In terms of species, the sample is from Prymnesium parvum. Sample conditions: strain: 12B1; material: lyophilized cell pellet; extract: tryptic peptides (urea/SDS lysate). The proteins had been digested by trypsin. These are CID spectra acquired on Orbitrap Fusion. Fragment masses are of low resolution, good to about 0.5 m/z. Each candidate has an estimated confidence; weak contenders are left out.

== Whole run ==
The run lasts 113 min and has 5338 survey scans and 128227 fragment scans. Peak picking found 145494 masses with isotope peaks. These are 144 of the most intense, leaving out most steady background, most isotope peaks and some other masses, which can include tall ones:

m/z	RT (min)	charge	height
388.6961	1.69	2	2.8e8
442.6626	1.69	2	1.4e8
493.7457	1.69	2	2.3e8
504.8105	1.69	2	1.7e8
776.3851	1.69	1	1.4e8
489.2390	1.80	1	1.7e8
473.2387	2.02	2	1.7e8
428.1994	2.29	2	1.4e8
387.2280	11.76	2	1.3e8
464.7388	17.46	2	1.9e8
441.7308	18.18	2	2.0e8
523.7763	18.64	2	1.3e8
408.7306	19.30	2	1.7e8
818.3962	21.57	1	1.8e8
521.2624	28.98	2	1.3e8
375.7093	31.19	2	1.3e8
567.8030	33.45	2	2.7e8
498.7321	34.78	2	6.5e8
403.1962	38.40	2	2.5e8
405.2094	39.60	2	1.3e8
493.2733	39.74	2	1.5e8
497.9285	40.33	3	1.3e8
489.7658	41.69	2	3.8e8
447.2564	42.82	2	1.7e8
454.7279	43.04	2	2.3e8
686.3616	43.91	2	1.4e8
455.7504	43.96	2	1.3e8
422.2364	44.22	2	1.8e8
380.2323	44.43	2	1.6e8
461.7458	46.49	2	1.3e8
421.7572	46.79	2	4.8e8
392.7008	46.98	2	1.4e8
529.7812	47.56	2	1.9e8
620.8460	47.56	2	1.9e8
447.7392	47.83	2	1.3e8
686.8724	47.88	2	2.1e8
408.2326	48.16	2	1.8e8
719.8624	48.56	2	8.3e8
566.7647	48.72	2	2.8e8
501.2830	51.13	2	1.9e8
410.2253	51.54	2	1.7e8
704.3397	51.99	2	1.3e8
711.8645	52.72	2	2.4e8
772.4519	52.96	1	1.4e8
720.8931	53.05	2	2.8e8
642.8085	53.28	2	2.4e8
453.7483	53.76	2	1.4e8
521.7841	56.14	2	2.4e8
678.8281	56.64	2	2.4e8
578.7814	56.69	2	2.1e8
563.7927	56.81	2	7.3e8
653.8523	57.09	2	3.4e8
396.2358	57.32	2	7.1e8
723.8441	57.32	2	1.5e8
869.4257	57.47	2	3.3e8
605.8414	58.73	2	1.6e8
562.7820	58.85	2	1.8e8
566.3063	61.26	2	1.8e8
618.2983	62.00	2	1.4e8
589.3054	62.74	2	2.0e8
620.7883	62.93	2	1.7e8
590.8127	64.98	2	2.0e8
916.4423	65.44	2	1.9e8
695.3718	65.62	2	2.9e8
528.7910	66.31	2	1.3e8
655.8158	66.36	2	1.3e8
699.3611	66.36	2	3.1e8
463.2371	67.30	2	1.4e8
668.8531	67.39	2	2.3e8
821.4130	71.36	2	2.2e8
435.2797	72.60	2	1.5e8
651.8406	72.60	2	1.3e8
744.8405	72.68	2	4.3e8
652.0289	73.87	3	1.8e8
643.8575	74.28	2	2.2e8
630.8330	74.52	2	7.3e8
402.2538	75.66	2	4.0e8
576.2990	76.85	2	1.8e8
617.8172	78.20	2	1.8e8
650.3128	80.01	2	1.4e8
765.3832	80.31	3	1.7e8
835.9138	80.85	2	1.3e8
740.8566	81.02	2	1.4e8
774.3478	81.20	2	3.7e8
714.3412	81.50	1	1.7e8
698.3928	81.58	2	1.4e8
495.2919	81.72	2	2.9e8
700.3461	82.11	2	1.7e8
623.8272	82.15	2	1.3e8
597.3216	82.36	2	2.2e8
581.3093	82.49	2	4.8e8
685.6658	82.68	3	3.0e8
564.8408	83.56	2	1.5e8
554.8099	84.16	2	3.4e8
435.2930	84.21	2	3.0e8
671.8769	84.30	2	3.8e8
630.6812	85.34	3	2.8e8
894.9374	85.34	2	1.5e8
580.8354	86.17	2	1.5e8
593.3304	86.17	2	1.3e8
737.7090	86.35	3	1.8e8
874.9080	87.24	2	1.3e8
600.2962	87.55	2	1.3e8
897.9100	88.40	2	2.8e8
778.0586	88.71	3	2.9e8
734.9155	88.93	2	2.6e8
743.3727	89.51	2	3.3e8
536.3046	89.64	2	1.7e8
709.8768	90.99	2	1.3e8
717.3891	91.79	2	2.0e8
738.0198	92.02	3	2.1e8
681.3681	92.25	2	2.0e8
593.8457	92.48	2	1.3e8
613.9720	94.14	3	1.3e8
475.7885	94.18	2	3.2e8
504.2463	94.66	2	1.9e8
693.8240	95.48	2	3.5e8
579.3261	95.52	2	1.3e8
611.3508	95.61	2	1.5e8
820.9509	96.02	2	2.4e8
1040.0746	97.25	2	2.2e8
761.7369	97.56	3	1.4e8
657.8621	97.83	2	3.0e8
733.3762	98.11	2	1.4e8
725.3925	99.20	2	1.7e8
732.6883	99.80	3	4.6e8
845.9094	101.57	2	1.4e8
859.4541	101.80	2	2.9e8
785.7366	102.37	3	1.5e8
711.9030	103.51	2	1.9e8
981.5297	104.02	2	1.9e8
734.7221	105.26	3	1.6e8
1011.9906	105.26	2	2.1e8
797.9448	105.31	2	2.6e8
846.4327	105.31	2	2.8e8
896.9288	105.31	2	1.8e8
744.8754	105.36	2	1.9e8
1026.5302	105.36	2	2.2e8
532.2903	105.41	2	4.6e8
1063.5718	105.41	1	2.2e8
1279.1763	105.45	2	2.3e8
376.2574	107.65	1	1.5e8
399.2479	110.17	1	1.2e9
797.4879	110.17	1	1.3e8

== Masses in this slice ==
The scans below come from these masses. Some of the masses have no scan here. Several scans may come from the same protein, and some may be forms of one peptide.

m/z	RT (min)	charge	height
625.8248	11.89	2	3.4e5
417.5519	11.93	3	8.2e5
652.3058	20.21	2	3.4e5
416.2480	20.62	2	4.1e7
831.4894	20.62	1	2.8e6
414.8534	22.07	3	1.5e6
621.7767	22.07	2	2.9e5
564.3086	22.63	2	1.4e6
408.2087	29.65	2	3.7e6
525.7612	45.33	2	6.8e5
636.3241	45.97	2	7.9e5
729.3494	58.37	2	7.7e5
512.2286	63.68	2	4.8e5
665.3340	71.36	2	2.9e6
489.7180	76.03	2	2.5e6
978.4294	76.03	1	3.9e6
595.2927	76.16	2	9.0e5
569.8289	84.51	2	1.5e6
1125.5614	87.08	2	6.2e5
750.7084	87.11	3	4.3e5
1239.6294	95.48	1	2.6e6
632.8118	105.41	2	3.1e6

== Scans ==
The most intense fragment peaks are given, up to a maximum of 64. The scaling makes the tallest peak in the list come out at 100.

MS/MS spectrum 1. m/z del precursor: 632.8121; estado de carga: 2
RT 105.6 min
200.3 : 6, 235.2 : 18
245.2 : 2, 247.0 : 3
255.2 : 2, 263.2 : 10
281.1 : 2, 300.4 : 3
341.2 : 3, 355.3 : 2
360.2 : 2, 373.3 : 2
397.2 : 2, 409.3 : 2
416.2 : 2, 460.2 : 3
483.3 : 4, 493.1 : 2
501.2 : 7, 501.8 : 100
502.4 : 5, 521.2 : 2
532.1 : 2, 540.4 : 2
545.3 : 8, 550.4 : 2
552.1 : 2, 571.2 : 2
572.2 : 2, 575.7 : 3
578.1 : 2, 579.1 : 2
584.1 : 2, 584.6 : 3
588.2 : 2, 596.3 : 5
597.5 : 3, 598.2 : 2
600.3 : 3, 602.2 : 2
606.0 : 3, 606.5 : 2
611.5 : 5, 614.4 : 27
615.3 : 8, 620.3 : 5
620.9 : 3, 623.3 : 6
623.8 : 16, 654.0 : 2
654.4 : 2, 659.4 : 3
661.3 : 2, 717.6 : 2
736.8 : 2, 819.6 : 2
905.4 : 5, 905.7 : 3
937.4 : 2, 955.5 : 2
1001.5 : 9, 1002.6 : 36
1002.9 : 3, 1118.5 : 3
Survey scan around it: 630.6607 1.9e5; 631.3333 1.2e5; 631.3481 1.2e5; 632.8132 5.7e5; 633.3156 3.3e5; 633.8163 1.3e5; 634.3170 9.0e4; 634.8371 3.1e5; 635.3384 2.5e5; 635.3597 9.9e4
Peak annotations:
- 235.2: a(2)
- 263.2: b(2)
- 360.2: b(3)
- 409.3: y(3)
- 501.8: y(8)^2+
- 611.5: y(5)
- 623.8: precursor-H2O^2+
- 905.4: y(7)
- 937.4: b(8)-H2O
- 955.5: b(8)
- 1002.6: y(8)
- 1118.5: b(9)
Sequence: DFPFFTTVYK
How sure: firm, 99%
Source protein: Glycerol-3-phosphate dehydrogenase [NAD(+)] (AB1Y20_005393, A0AB34J407)

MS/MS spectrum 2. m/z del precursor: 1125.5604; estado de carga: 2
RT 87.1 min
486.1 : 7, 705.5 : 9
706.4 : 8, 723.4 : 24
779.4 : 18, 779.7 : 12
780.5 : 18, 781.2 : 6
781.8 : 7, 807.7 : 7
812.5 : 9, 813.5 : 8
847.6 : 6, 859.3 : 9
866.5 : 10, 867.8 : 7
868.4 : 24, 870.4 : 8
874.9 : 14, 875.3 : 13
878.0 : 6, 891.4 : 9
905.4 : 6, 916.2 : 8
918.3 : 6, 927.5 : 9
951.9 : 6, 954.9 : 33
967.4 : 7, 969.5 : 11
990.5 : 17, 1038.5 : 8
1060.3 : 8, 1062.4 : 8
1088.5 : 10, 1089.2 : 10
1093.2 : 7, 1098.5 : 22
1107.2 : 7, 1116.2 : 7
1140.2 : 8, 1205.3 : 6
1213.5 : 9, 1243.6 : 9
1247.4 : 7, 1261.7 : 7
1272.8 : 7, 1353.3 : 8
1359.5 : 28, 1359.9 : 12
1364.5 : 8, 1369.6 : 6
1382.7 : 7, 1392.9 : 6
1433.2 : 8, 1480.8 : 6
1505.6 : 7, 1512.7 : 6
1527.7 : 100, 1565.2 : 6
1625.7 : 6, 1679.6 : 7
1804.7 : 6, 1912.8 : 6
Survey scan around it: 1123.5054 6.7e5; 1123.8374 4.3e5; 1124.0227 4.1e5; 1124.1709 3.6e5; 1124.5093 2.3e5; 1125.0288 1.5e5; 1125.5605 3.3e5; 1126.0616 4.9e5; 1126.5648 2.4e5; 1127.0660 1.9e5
Peak annotations:
- 705.5: b(9)-H2O
- 723.4: b(9)
- 891.4: b(11)
- 918.3: y(9)
- 954.9: y(20)^2+
- 990.5: y(21)^2+
- 1062.4: y(11)
- 1359.5: y(14)
- 1527.7: y(16)
Sequence: GAAAAPNGLPAPAESGSGGWASVVR
How sure: good, 90%
Source protein: Cysteinyl-tRNA ligase anticodon binding domain-containing protein (AB1Y20_007417, A0AB34IW13)

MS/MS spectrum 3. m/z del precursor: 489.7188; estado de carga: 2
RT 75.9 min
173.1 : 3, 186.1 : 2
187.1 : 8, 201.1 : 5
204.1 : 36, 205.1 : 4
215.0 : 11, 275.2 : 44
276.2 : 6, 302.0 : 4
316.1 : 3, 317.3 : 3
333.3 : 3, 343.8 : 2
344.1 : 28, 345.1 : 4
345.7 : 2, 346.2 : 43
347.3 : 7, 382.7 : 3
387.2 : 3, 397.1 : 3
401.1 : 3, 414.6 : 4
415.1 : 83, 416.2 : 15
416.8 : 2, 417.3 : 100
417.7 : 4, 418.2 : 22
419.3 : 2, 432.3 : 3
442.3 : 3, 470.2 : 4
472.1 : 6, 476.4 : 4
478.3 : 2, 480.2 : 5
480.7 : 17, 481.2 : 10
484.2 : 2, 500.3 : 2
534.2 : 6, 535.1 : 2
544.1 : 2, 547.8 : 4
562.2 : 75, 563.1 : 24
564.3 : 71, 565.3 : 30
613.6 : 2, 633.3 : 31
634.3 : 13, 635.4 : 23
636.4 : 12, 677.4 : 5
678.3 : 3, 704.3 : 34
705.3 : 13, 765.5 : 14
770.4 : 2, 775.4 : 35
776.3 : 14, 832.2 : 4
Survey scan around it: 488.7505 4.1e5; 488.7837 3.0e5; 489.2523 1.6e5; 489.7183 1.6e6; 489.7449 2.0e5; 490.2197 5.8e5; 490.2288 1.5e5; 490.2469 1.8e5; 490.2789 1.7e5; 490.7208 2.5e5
Peak annotations:
- 186.1: y(2)-H2O
- 187.1: a(2) or y(2)-NH3
- 204.1: y(2)
- 215.0: b(2)
- 275.2: y(3)
- 316.1: a(3)
- 344.1: b(3)
- 346.2: y(4)
- 382.7: y(8)^2+
- 387.2: a(4)
- 397.1: b(4)-H2O
- 415.1: b(4)
- 416.2: b(4) isotope
- 417.3: y(5)
- 480.7: precursor-H2O^2+
- 534.2: a(5)
- 544.1: b(5)-H2O
- 562.2: b(5)
- 563.1: b(5) isotope
- 564.3: y(6)
- 565.3: y(6) isotope
- 633.3: b(6)
- 634.3: b(6) isotope
- 635.4: y(7)
- 636.4: y(7) isotope
- 704.3: b(7)
- 705.3: b(7) isotope
- 775.4: b(8)
- 776.3: b(8) isotope
Sequence: C[+39.9949]AEAFAAAGK
How sure: good, 90%
Source protein: Glycerol-3-phosphate dehydrogenase [NAD(+)] (AB1Y20_005393, A0AB34J407)

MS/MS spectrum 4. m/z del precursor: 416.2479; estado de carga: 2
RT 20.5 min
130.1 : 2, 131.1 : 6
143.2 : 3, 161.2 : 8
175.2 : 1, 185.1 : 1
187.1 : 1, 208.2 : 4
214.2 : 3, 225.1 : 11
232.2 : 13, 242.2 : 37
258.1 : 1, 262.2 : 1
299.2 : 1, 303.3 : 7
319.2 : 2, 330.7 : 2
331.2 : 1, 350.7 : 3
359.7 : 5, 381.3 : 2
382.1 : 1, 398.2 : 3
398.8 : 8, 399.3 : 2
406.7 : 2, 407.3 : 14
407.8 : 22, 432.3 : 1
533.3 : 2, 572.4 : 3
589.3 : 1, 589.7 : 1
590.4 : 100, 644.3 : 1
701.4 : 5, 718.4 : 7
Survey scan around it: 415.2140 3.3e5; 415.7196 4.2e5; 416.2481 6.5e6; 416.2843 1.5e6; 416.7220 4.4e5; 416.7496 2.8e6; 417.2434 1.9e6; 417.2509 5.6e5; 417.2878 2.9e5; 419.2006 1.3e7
Peak annotations:
- 214.2: a(2)
- 225.1: b(2)-NH3
- 242.2: b(2)
- 319.2: y(3)
- 359.7: y(7)^2+
- 407.3: precursor-H2O^2+
- 533.3: y(5)
- 572.4: y(6)-H2O
- 590.4: y(6)
- 701.4: y(7)-NH3
- 718.4: y(7)
Sequence: LQGTLTAK
How sure: firm, 99%
Source protein: Glycerol-3-phosphate dehydrogenase [NAD(+)] (AB1Y20_005393, A0AB34J407)

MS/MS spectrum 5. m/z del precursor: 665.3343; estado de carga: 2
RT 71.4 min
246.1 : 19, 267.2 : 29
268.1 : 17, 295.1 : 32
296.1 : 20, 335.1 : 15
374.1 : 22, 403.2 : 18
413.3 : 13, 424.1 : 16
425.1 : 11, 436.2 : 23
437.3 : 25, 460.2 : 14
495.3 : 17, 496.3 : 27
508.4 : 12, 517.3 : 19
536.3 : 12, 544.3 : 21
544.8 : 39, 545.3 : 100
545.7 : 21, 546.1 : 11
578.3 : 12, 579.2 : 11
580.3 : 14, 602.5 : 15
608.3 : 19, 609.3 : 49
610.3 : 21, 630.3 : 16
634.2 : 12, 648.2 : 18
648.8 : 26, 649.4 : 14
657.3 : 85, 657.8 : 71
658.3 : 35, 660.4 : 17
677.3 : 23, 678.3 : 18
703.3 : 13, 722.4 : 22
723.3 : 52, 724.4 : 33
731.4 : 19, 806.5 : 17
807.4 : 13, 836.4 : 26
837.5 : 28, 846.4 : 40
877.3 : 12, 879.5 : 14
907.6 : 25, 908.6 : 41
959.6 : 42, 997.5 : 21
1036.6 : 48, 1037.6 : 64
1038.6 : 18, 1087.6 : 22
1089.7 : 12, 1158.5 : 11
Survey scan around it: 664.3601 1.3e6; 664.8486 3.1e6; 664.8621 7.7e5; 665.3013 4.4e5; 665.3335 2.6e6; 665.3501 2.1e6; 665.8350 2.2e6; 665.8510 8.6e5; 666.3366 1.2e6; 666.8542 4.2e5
Peak annotations:
- 267.2: a(2)
- 295.1: b(2)
- 335.1: y(3)
- 424.1: b(3)
- 436.2: y(4)
- 495.3: b(4)
- 580.3: a(5)
- 608.3: b(5) or y(6)
- 657.3: precursor-NH3^2+
- 722.4: y(7) or b(6)
- 877.3: b(8)-NH3
Sequence: FFEALNTATSTK
How sure: good, 90%
Source protein: Uncharacterized protein (AB1Y20_020161, A0AB34JSS5)

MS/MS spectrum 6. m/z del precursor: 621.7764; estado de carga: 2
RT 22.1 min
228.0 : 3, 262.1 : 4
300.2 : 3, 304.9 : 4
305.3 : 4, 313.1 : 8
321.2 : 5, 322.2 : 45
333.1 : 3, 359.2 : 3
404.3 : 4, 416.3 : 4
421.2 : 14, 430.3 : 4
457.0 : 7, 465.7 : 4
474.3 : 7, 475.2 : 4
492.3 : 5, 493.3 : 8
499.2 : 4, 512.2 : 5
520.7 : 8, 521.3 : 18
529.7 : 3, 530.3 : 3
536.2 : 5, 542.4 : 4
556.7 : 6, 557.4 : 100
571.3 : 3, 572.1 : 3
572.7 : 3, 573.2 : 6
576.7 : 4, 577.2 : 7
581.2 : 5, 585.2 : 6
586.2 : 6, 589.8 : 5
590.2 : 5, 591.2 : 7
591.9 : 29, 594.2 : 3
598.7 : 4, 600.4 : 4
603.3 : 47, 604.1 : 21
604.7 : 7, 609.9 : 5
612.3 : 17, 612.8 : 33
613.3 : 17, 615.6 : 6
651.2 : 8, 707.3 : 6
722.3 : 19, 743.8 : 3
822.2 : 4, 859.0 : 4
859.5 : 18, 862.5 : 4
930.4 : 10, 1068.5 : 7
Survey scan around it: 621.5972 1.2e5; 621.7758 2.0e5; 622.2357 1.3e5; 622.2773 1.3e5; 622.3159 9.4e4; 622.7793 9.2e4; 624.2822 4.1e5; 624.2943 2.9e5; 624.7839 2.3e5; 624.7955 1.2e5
Peak annotations:
- 313.1: b(3)
- 421.2: y(3)
- 465.7: y(8)^2+
- 493.3: a(5)
- 521.3: b(5)
- 529.7: y(9)^2+
- 536.2: y(4)
- 586.2: y(10)^2+
- 612.8: precursor-H2O^2+
- 651.2: y(5)
- 707.3: b(7)
- 722.3: y(6)
- 859.5: y(7)
- 930.4: y(8)
- 1068.5: b(10)
Sequence: ALQAHADDMDR
How sure: firm, 99%
Source protein: Cysteinyl-tRNA ligase anticodon binding domain-containing protein (AB1Y20_007417, A0AB34IW13)

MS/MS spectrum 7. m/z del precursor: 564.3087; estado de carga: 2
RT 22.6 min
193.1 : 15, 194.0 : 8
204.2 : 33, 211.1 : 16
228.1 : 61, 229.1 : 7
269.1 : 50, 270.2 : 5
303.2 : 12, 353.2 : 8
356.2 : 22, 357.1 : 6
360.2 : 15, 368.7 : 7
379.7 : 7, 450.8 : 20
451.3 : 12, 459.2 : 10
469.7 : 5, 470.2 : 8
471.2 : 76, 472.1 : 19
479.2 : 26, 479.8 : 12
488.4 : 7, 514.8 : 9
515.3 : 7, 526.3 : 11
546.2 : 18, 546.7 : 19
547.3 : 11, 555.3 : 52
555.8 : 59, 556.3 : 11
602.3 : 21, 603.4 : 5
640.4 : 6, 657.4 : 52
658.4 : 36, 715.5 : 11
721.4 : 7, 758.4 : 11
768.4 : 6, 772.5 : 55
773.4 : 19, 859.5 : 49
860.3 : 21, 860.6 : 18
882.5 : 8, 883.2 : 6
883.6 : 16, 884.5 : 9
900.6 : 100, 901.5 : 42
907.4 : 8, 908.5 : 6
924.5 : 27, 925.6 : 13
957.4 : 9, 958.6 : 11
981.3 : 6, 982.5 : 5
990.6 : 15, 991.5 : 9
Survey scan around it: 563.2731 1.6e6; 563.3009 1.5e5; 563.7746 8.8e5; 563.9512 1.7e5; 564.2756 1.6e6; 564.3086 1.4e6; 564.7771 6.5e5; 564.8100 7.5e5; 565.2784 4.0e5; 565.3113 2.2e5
Peak annotations:
- 204.2: y(2)
- 211.1: b(2)-NH3
- 228.1: b(2)
- 303.2: y(3)
- 356.2: b(3)
- 357.1: b(3) isotope
- 360.2: y(4)
- 450.8: y(9)^2+
- 488.4: y(5)
- 514.8: y(10)^2+
- 526.3: b(5)
- 555.3: precursor-H2O^2+
- 602.3: y(6)
- 603.4: y(6) isotope
- 640.4: b(6)
- 715.5: y(7)
- 768.4: b(7)
- 772.5: y(8)
- 773.4: y(8) isotope
- 882.5: y(9)-H2O
- 900.6: y(9)
- 901.5: y(9) isotope
- 907.4: b(9)-NH3
- 908.5: b(9)-NH3 isotope
- 924.5: b(9)
- 925.6: b(9) isotope
Sequence: VQQGLNQGVGK
How sure: firm, 99%
Source protein: Cysteinyl-tRNA ligase anticodon binding domain-containing protein (AB1Y20_007417, A0AB34IW13)

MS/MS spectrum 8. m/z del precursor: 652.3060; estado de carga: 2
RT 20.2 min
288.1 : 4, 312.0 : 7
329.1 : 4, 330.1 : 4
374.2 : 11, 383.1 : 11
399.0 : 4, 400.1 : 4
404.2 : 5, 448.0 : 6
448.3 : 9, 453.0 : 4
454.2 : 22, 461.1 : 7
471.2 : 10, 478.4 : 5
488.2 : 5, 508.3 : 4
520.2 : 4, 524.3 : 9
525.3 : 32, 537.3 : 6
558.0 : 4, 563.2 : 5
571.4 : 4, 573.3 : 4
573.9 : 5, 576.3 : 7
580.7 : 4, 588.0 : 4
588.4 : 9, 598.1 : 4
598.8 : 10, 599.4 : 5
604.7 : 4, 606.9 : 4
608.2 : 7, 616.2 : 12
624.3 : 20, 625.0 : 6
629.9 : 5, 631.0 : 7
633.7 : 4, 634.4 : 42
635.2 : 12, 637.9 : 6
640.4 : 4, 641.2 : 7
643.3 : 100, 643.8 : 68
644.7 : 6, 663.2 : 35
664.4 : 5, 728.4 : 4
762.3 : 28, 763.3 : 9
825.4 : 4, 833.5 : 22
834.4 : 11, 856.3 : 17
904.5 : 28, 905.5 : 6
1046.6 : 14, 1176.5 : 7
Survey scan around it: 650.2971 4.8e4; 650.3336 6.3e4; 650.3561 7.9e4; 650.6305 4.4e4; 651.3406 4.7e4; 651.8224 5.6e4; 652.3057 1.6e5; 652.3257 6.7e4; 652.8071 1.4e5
Peak annotations:
- 312.0: b(3)-NH3
- 383.1: b(4)-NH3
- 400.1: b(4)
- 404.2: y(4)
- 454.2: b(5)-NH3
- 461.1: y(5)
- 471.2: b(5)
- 524.3: b(6)-H2O
- 525.3: b(6)-NH3
- 576.3: y(6)
- 588.4: y(13)^2+
- 624.3: b(7)-NH3
- 641.2: b(7)
- 643.3: precursor-H2O^2+
- 663.2: y(7)
- 664.4: y(7) isotope
- 728.4: b(8)
- 762.3: y(8)
- 763.3: y(8) isotope
- 825.4: b(9)-H2O
- 833.5: y(9)
- 834.4: y(9) isotope
- 904.5: y(10)
- 905.5: y(10) isotope
- 1046.6: y(12)
Sequence: QEAAAAVSDGGAEK
How sure: firm, 99%
Source protein: Uncharacterized protein (AB1Y20_008643, A0AB34ITU3)

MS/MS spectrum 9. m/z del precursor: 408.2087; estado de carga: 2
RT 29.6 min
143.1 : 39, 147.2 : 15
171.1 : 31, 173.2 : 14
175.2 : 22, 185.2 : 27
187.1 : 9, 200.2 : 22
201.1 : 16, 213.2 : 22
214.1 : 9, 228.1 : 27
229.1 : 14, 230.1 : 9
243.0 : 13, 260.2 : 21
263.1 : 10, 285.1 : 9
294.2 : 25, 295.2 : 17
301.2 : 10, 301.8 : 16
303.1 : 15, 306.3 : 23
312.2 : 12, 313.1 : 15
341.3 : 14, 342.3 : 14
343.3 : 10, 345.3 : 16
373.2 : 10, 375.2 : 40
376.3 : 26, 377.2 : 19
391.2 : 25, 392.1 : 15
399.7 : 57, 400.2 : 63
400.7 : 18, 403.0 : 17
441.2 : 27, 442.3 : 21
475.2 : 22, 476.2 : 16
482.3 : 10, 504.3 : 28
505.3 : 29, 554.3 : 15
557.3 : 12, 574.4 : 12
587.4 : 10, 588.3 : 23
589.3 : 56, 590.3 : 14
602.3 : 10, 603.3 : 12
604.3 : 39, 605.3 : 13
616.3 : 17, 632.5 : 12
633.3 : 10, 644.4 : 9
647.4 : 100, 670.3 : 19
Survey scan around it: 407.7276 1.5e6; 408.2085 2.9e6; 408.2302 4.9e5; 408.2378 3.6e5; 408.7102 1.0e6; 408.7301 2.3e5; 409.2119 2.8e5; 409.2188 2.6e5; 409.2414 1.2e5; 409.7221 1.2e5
Peak annotations: -
Sequence: none found

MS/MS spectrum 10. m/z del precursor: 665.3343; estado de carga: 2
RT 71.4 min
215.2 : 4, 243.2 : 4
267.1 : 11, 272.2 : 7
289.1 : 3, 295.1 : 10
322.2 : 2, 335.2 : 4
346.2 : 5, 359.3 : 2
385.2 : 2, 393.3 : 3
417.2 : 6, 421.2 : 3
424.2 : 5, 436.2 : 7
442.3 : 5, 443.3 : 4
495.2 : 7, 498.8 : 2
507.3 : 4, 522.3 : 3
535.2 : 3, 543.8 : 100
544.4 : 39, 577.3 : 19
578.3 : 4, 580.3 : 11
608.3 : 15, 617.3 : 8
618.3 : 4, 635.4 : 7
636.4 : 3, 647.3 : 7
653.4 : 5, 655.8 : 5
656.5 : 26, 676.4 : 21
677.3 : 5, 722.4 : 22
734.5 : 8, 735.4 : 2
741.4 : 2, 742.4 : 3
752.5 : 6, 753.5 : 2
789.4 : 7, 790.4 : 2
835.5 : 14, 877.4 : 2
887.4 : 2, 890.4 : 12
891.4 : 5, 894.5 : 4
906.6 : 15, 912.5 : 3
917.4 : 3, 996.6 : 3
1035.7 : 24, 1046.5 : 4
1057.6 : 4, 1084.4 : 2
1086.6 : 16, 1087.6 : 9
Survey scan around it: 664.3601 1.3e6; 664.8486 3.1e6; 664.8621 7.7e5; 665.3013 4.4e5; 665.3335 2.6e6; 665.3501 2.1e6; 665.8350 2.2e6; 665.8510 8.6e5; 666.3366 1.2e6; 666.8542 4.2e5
The same precursor as scan 5 and at about the same time. Shared peaks include that scan's b(2), b(3), b(4), y(3) and y(4).
Peak annotations:
- 267.1: a(2)
- 295.1: b(2)
- 335.2: y(3)
- 424.2: b(3)
- 436.2: y(4)
- 495.2: b(4)
- 507.3: y(5)
- 580.3: a(5)
- 608.3: b(5) or y(6)
- 656.5: precursor-H2O^2+
- 722.4: y(7) or b(6)
- 835.5: y(8)
- 877.4: b(8)-NH3
- 894.5: b(8)
- 906.6: y(9)
- 1035.7: y(10)
Sequence: FFEALNTATSTK
How sure: firm, 99%
Source protein: Uncharacterized protein (AB1Y20_020161, A0AB34JSS5)

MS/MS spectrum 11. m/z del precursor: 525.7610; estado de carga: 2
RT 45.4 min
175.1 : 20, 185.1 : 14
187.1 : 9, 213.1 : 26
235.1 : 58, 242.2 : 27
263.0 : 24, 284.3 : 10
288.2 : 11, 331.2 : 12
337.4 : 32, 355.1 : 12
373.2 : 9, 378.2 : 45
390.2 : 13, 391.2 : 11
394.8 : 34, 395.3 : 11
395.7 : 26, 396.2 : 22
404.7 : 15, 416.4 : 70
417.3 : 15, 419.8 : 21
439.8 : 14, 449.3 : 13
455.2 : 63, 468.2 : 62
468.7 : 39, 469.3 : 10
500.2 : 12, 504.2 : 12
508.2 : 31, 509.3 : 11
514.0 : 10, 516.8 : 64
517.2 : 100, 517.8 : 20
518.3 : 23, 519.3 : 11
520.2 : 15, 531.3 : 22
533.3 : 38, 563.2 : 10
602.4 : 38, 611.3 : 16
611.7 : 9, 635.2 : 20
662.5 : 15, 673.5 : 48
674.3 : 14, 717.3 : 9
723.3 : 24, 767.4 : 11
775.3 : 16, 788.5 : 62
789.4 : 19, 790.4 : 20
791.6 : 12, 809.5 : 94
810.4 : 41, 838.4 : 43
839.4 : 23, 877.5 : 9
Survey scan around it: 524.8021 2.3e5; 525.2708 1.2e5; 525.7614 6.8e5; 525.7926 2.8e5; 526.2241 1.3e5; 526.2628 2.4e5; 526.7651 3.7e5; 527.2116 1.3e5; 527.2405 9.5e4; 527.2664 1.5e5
Peak annotations:
- 175.1: y(1)
- 235.1: a(2)
- 263.0: b(2)
- 288.2: y(2)
- 337.4: y(6)^2+
- 378.2: b(3)
- 394.8: y(7)^2+
- 416.4: y(3)
- 417.3: y(3) isotope
- 449.3: b(4)
- 468.2: y(8)^2+
- 516.8: precursor-H2O^2+
- 520.2: b(5)
- 531.3: y(4)
- 602.4: y(5)
- 635.2: b(6)
- 673.5: y(6)
- 674.3: y(6) isotope
- 788.5: y(7)
- 789.4: y(7) isotope
Sequence: DFDAADKLR
How sure: firm, 99%
Source protein: Cysteinyl-tRNA ligase anticodon binding domain-containing protein (AB1Y20_007417, A0AB34IW13)

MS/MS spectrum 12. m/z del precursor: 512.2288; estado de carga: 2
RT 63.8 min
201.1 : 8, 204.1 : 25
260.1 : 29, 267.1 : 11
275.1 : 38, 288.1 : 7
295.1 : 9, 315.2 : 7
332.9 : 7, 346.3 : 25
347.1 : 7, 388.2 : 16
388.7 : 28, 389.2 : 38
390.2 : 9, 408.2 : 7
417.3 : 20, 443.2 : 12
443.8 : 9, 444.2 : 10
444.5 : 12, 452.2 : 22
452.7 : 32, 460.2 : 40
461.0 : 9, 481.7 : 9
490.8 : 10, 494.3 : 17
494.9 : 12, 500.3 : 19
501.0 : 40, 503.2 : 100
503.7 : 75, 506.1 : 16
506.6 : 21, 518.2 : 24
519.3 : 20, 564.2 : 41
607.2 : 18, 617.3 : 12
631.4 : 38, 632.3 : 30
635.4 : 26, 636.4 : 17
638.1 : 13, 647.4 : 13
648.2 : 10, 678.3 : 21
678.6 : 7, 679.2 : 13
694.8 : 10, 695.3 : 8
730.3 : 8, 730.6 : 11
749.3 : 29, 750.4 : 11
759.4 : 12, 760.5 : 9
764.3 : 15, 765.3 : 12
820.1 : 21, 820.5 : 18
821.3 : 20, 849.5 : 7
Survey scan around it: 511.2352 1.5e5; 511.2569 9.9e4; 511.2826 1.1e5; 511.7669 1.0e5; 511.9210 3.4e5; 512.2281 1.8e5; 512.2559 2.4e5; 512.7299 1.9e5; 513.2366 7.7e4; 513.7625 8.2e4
Relative to scan 3, this peptide measures about 45.02 Da heavier. Shared peaks include scan 3's y(2), y(3), y(4), y(5), y(6) and y(7). Moved by the same mass: that scan's b(2) to 260.1, b(3) to 389.2, b(4) to 460.2, b(5) to 607.2, b(6) to 678.3.
Peak annotations:
- 204.1: y(2)
- 260.1: b(2)
- 275.1: y(3)
- 346.3: y(4)
- 389.2: b(3)
- 390.2: b(3) isotope
- 417.3: y(5)
- 460.2: b(4)
- 503.2: precursor-H2O^2+
- 564.2: y(6)
- 607.2: b(5)
- 635.4: y(7)
- 678.3: b(6)
- 749.3: b(7)
- 750.4: b(7) isotope
- 764.3: y(8)
- 849.5: a(9)
Sequence: [+27.9949]-C[+57.0215]AEAFAAAGK
How sure: good, 90%
Source protein: Glycerol-3-phosphate dehydrogenase [NAD(+)] (AB1Y20_005393, A0AB34J407)

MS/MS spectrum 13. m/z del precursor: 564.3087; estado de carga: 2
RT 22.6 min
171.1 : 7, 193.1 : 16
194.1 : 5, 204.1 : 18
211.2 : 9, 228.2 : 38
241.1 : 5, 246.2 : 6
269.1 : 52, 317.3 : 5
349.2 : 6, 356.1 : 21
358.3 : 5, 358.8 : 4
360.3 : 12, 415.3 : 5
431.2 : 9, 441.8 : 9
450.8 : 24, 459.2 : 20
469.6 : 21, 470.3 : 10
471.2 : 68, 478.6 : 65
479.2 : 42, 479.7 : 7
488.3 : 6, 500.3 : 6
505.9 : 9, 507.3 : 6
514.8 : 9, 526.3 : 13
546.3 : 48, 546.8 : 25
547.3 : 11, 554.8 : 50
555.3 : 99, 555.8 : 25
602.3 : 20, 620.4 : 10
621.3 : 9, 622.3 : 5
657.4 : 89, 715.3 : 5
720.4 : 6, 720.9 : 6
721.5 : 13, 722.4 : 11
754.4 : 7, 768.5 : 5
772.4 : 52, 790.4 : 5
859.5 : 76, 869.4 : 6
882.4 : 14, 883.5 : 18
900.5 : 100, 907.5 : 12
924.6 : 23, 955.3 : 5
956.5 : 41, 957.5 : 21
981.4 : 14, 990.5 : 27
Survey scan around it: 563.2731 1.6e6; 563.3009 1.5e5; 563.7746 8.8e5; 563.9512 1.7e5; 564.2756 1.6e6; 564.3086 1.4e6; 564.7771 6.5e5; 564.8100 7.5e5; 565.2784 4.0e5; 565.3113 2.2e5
Same precursor as scan 7 and at about the same time. Recurring here: scan 7's y(4), y(5), y(6), y(7), y(8), y(9), y(9)^2+ and y(10)^2+.
Peak annotations:
- 204.1: y(2)
- 211.2: b(2)-NH3
- 228.2: b(2)
- 356.1: b(3)
- 358.3: y(7)^2+
- 360.3: y(4)
- 450.8: y(9)^2+
- 470.3: y(5)-H2O
- 488.3: y(5)
- 514.8: y(10)^2+
- 526.3: b(5)
- 555.3: precursor-H2O^2+
- 602.3: y(6)
- 715.3: y(7)
- 754.4: y(8)-H2O
- 768.5: b(7)
- 772.4: y(8)
- 882.4: y(9)-H2O
- 883.5: y(9)-NH3
- 900.5: y(9)
- 907.5: b(9)-NH3
- 924.6: b(9)
- 981.4: b(10)
Sequence: VQQGLNQGVGK
How sure: firm, 99%
Source protein: Cysteinyl-tRNA ligase anticodon binding domain-containing protein (AB1Y20_007417, A0AB34IW13)

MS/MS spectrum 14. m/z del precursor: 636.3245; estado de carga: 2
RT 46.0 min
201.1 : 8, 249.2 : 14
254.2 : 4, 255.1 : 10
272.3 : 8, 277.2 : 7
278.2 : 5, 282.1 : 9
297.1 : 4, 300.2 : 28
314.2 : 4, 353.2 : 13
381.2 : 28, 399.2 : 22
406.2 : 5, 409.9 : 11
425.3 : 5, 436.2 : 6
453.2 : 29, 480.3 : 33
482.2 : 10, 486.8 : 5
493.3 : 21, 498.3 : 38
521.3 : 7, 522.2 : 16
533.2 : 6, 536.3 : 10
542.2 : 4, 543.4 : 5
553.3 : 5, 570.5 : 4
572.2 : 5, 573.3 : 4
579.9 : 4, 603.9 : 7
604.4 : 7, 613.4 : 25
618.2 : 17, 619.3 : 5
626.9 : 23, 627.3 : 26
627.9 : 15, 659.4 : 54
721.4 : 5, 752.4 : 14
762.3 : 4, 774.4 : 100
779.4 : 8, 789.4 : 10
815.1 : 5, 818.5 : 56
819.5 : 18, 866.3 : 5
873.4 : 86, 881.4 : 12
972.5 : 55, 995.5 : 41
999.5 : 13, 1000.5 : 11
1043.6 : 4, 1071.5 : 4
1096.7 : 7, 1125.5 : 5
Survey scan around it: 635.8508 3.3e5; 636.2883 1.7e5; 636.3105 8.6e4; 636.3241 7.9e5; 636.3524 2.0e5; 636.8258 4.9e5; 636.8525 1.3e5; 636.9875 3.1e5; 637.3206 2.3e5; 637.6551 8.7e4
Peak annotations:
- 201.1: b(2)
- 272.3: a(3)
- 282.1: b(3)-H2O
- 300.2: b(3)
- 381.2: b(4)-H2O
- 399.2: b(4)
- 480.3: b(5)-H2O
- 486.8: y(10)^2+
- 498.3: b(5)
- 536.3: y(11)^2+
- 613.4: b(6)
- 627.3: precursor-H2O^2+
- 659.4: y(7)
- 774.4: y(8)
- 873.4: y(9)
- 972.5: y(10)
- 1071.5: y(11)
- 1125.5: b(12)
Sequence: EAVVVDPGGDVSK
How sure: firm, 99%
Source protein: Metallo-beta-lactamase domain-containing protein (AB1Y20_001087, A0AB34K9X2)

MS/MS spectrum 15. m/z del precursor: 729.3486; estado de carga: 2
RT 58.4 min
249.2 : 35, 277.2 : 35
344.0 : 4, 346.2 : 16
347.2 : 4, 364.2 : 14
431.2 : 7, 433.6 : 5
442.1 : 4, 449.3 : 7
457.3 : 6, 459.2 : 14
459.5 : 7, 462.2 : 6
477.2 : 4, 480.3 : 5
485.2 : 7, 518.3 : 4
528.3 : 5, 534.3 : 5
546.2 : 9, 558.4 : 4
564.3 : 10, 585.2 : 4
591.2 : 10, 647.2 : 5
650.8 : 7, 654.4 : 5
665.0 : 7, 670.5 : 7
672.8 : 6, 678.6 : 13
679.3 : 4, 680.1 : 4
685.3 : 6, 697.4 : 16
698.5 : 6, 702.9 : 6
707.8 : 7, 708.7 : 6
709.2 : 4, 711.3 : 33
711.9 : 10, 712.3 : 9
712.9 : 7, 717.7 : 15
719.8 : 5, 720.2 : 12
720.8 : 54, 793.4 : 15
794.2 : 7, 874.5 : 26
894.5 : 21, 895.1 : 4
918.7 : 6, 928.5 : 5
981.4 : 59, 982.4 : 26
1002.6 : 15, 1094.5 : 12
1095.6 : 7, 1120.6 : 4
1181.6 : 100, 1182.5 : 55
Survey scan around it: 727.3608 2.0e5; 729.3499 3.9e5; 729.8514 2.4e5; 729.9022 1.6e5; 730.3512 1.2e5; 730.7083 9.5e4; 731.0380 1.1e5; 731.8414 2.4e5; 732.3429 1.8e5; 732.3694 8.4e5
Peak annotations:
- 249.2: a(2)
- 277.2: b(2)
- 346.2: b(3)-H2O
- 364.2: b(3)
- 449.3: a(4)
- 459.2: b(4)-H2O
- 462.2: y(4)
- 477.2: b(4)
- 546.2: b(5)-H2O
- 564.3: b(5)
- 591.2: y(5)
- 720.8: precursor-H2O^2+
- 793.4: y(7)
- 794.2: y(7) isotope
- 894.5: y(8)
- 981.4: y(9)
- 982.4: y(9) isotope
- 1094.5: y(10)
- 1095.6: y(10) isotope
- 1181.6: y(11)
Sequence: YISISTDSESVEK
How sure: firm, 99%
Source protein: G-protein coupled receptors family 3 profile domain-containing protein (AB1Y20_013424, A0AB34IIP4)

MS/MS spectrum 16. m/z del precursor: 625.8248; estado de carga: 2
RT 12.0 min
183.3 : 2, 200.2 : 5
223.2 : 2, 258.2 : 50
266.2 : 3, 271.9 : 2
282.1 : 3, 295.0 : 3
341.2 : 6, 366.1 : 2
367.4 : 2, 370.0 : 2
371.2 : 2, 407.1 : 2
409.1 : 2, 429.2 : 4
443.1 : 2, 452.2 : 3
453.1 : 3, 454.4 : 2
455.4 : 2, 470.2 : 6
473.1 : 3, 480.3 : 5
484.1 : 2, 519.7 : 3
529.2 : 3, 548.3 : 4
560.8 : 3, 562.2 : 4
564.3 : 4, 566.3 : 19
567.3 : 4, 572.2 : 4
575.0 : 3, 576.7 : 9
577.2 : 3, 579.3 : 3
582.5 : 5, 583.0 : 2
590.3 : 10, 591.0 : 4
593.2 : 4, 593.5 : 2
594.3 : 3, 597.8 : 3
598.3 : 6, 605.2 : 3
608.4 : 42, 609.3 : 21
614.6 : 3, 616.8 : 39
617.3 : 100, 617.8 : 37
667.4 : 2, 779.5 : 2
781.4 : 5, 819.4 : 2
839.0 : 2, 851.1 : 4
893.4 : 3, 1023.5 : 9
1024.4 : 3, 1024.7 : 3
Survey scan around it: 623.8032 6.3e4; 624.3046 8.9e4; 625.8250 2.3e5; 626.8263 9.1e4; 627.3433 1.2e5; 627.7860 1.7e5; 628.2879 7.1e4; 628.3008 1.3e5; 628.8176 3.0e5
Peak annotations:
- 470.2: b(4)
- 566.3: y(5)
- 567.3: y(5) isotope
- 616.8: precursor-H2O^2+
- 667.4: b(6)-H2O
- 781.4: y(7)
- 1023.5: y(9)
- 1024.4: y(9) isotope
Sequence: QVLESQPQHGK
How sure: firm, 98%
Source protein: Cysteinyl-tRNA ligase anticodon binding domain-containing protein (AB1Y20_007417, A0AB34IW13)

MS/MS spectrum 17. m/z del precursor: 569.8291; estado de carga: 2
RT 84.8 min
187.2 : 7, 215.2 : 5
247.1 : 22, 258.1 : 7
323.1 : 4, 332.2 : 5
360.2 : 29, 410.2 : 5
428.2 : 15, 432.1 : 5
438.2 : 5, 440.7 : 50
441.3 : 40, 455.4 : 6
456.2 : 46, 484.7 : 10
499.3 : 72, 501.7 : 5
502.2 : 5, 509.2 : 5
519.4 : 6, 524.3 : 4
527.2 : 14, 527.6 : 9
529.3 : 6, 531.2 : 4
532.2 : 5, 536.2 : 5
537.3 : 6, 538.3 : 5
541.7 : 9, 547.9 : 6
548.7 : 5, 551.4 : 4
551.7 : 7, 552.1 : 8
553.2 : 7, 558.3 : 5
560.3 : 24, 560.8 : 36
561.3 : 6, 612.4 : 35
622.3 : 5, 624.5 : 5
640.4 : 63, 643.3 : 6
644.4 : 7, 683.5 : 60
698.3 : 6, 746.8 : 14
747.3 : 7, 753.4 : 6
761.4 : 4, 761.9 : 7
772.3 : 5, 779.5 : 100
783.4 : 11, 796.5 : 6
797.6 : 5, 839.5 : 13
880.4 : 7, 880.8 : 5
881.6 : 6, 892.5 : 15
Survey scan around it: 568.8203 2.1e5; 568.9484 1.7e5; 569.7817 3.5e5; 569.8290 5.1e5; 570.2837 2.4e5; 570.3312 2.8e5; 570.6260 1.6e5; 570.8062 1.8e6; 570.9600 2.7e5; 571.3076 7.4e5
Peak annotations:
- 428.2: a(5)
- 438.2: b(5)-H2O
- 456.2: b(5)
- 484.7: y(9)^2+
- 499.3: y(4)
- 509.2: b(6)-H2O
- 527.2: b(6)
- 541.7: y(10)^2+
- 560.8: precursor-H2O^2+
- 612.4: y(5)
- 622.3: b(7)-H2O
- 640.4: b(7)
- 683.5: y(6)
- 839.5: y(8)
Sequence: GIEGVALPNLR
How sure: firm, 99%
Source protein: Cysteinyl-tRNA ligase anticodon binding domain-containing protein (AB1Y20_007417, A0AB34IW13)

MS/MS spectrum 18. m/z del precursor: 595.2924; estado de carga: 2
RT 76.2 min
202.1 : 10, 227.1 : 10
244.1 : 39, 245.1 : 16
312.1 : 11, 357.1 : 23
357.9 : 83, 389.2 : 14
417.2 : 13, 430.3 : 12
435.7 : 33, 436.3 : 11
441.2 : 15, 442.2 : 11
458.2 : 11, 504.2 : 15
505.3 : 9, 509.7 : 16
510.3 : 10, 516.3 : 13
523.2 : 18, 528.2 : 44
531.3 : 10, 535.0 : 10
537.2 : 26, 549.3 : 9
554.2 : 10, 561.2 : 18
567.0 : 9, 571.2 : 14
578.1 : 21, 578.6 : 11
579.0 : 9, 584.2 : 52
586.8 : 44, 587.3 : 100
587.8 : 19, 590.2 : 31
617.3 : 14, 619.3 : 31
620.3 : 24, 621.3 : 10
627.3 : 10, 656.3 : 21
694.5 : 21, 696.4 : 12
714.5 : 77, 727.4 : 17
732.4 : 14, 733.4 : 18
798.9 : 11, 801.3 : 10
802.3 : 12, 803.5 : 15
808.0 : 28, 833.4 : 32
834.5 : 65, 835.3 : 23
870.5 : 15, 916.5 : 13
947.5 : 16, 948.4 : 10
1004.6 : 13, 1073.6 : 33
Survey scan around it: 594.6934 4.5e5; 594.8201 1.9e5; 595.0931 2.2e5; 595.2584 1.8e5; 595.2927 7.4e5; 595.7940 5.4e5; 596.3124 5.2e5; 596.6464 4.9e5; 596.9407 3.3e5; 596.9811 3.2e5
Peak annotations:
- 244.1: b(2)
- 357.1: b(3)
- 389.2: y(3)
- 417.2: y(7)^2+
- 430.3: a(4)
- 458.2: b(4)
- 504.2: y(4)
- 571.2: b(5)
- 587.3: precursor-NH3^2+
- 619.3: y(5)
- 732.4: y(6)
- 801.3: b(7)
- 833.4: y(7)
Sequence: WGITLDDQNK
How sure: firm, 99%
Source protein: Cysteinyl-tRNA ligase anticodon binding domain-containing protein (AB1Y20_007417, A0AB34IW13)

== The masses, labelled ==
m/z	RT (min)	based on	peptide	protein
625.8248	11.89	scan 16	QVLESQPQHGK	Cysteinyl-tRNA ligase anticodon binding domain-containing protein (A0AB34IW13)
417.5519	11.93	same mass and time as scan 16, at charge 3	QVLESQPQHGK	Cysteinyl-tRNA ligase anticodon binding domain-containing protein (A0AB34IW13)
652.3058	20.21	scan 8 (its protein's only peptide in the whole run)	QEAAAAVSDGGAEK	Uncharacterized protein (A0AB34ITU3) (rests on one peptide)
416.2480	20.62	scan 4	LQGTLTAK	Glycerol-3-phosphate dehydrogenase [NAD(+)] (A0AB34J407)
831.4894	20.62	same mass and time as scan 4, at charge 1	LQGTLTAK	Glycerol-3-phosphate dehydrogenase [NAD(+)] (A0AB34J407)
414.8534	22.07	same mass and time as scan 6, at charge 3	ALQAHADDMDR	Cysteinyl-tRNA ligase anticodon binding domain-containing protein (A0AB34IW13)
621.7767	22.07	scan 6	ALQAHADDMDR	Cysteinyl-tRNA ligase anticodon binding domain-containing protein (A0AB34IW13)
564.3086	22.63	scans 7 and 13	VQQGLNQGVGK	Cysteinyl-tRNA ligase anticodon binding domain-containing protein (A0AB34IW13)
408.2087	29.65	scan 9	unknown	-
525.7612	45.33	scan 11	DFDAADKLR	Cysteinyl-tRNA ligase anticodon binding domain-containing protein (A0AB34IW13)
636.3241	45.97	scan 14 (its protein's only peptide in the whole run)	EAVVVDPGGDVSK	Metallo-beta-lactamase domain-containing protein (A0AB34K9X2) (rests on one peptide)
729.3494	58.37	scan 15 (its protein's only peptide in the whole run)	YISISTDSESVEK	G-protein coupled receptors family 3 profile domain-containing protein (A0AB34IIP4) (rests on one peptide)
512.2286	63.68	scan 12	[+27.9949]-C[+57.0215]AEAFAAAGK	Glycerol-3-phosphate dehydrogenase [NAD(+)] (A0AB34J407)
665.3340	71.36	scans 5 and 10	FFEALNTATSTK	Uncharacterized protein (A0AB34JSS5)
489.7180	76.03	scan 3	C[+39.9949]AEAFAAAGK	Glycerol-3-phosphate dehydrogenase [NAD(+)] (A0AB34J407)
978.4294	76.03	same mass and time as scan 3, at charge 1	C[+39.9949]AEAFAAAGK	Glycerol-3-phosphate dehydrogenase [NAD(+)] (A0AB34J407)
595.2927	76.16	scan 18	WGITLDDQNK	Cysteinyl-tRNA ligase anticodon binding domain-containing protein (A0AB34IW13)
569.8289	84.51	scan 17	GIEGVALPNLR	Cysteinyl-tRNA ligase anticodon binding domain-containing protein (A0AB34IW13)
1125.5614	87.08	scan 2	GAAAAPNGLPAPAESGSGGWASVVR	Cysteinyl-tRNA ligase anticodon binding domain-containing protein (A0AB34IW13)
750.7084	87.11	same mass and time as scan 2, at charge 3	GAAAAPNGLPAPAESGSGGWASVVR	Cysteinyl-tRNA ligase anticodon binding domain-containing protein (A0AB34IW13)
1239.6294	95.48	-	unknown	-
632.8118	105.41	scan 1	DFPFFTTVYK	Glycerol-3-phosphate dehydrogenase [NAD(+)] (A0AB34J407)

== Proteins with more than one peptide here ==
- Scans 1, 3, 4 and 12: 3 peptides of Glycerol-3-phosphate dehydrogenase [NAD(+)] (AB1Y20_005393, A0AB34J407). These scans cover residues 293-302, 319-326 and 340-349 of its 365 residues.
- Scans 2, 6, 7, 11, 13, 16, 17 and 18: 7 peptides of Cysteinyl-tRNA ligase anticodon binding domain-containing protein (AB1Y20_007417, A0AB34IW13). These scans cover residues 58-68, 257-267, 418-428, 533-557, 613-621, 627-636 and 933-943 of its 961 residues.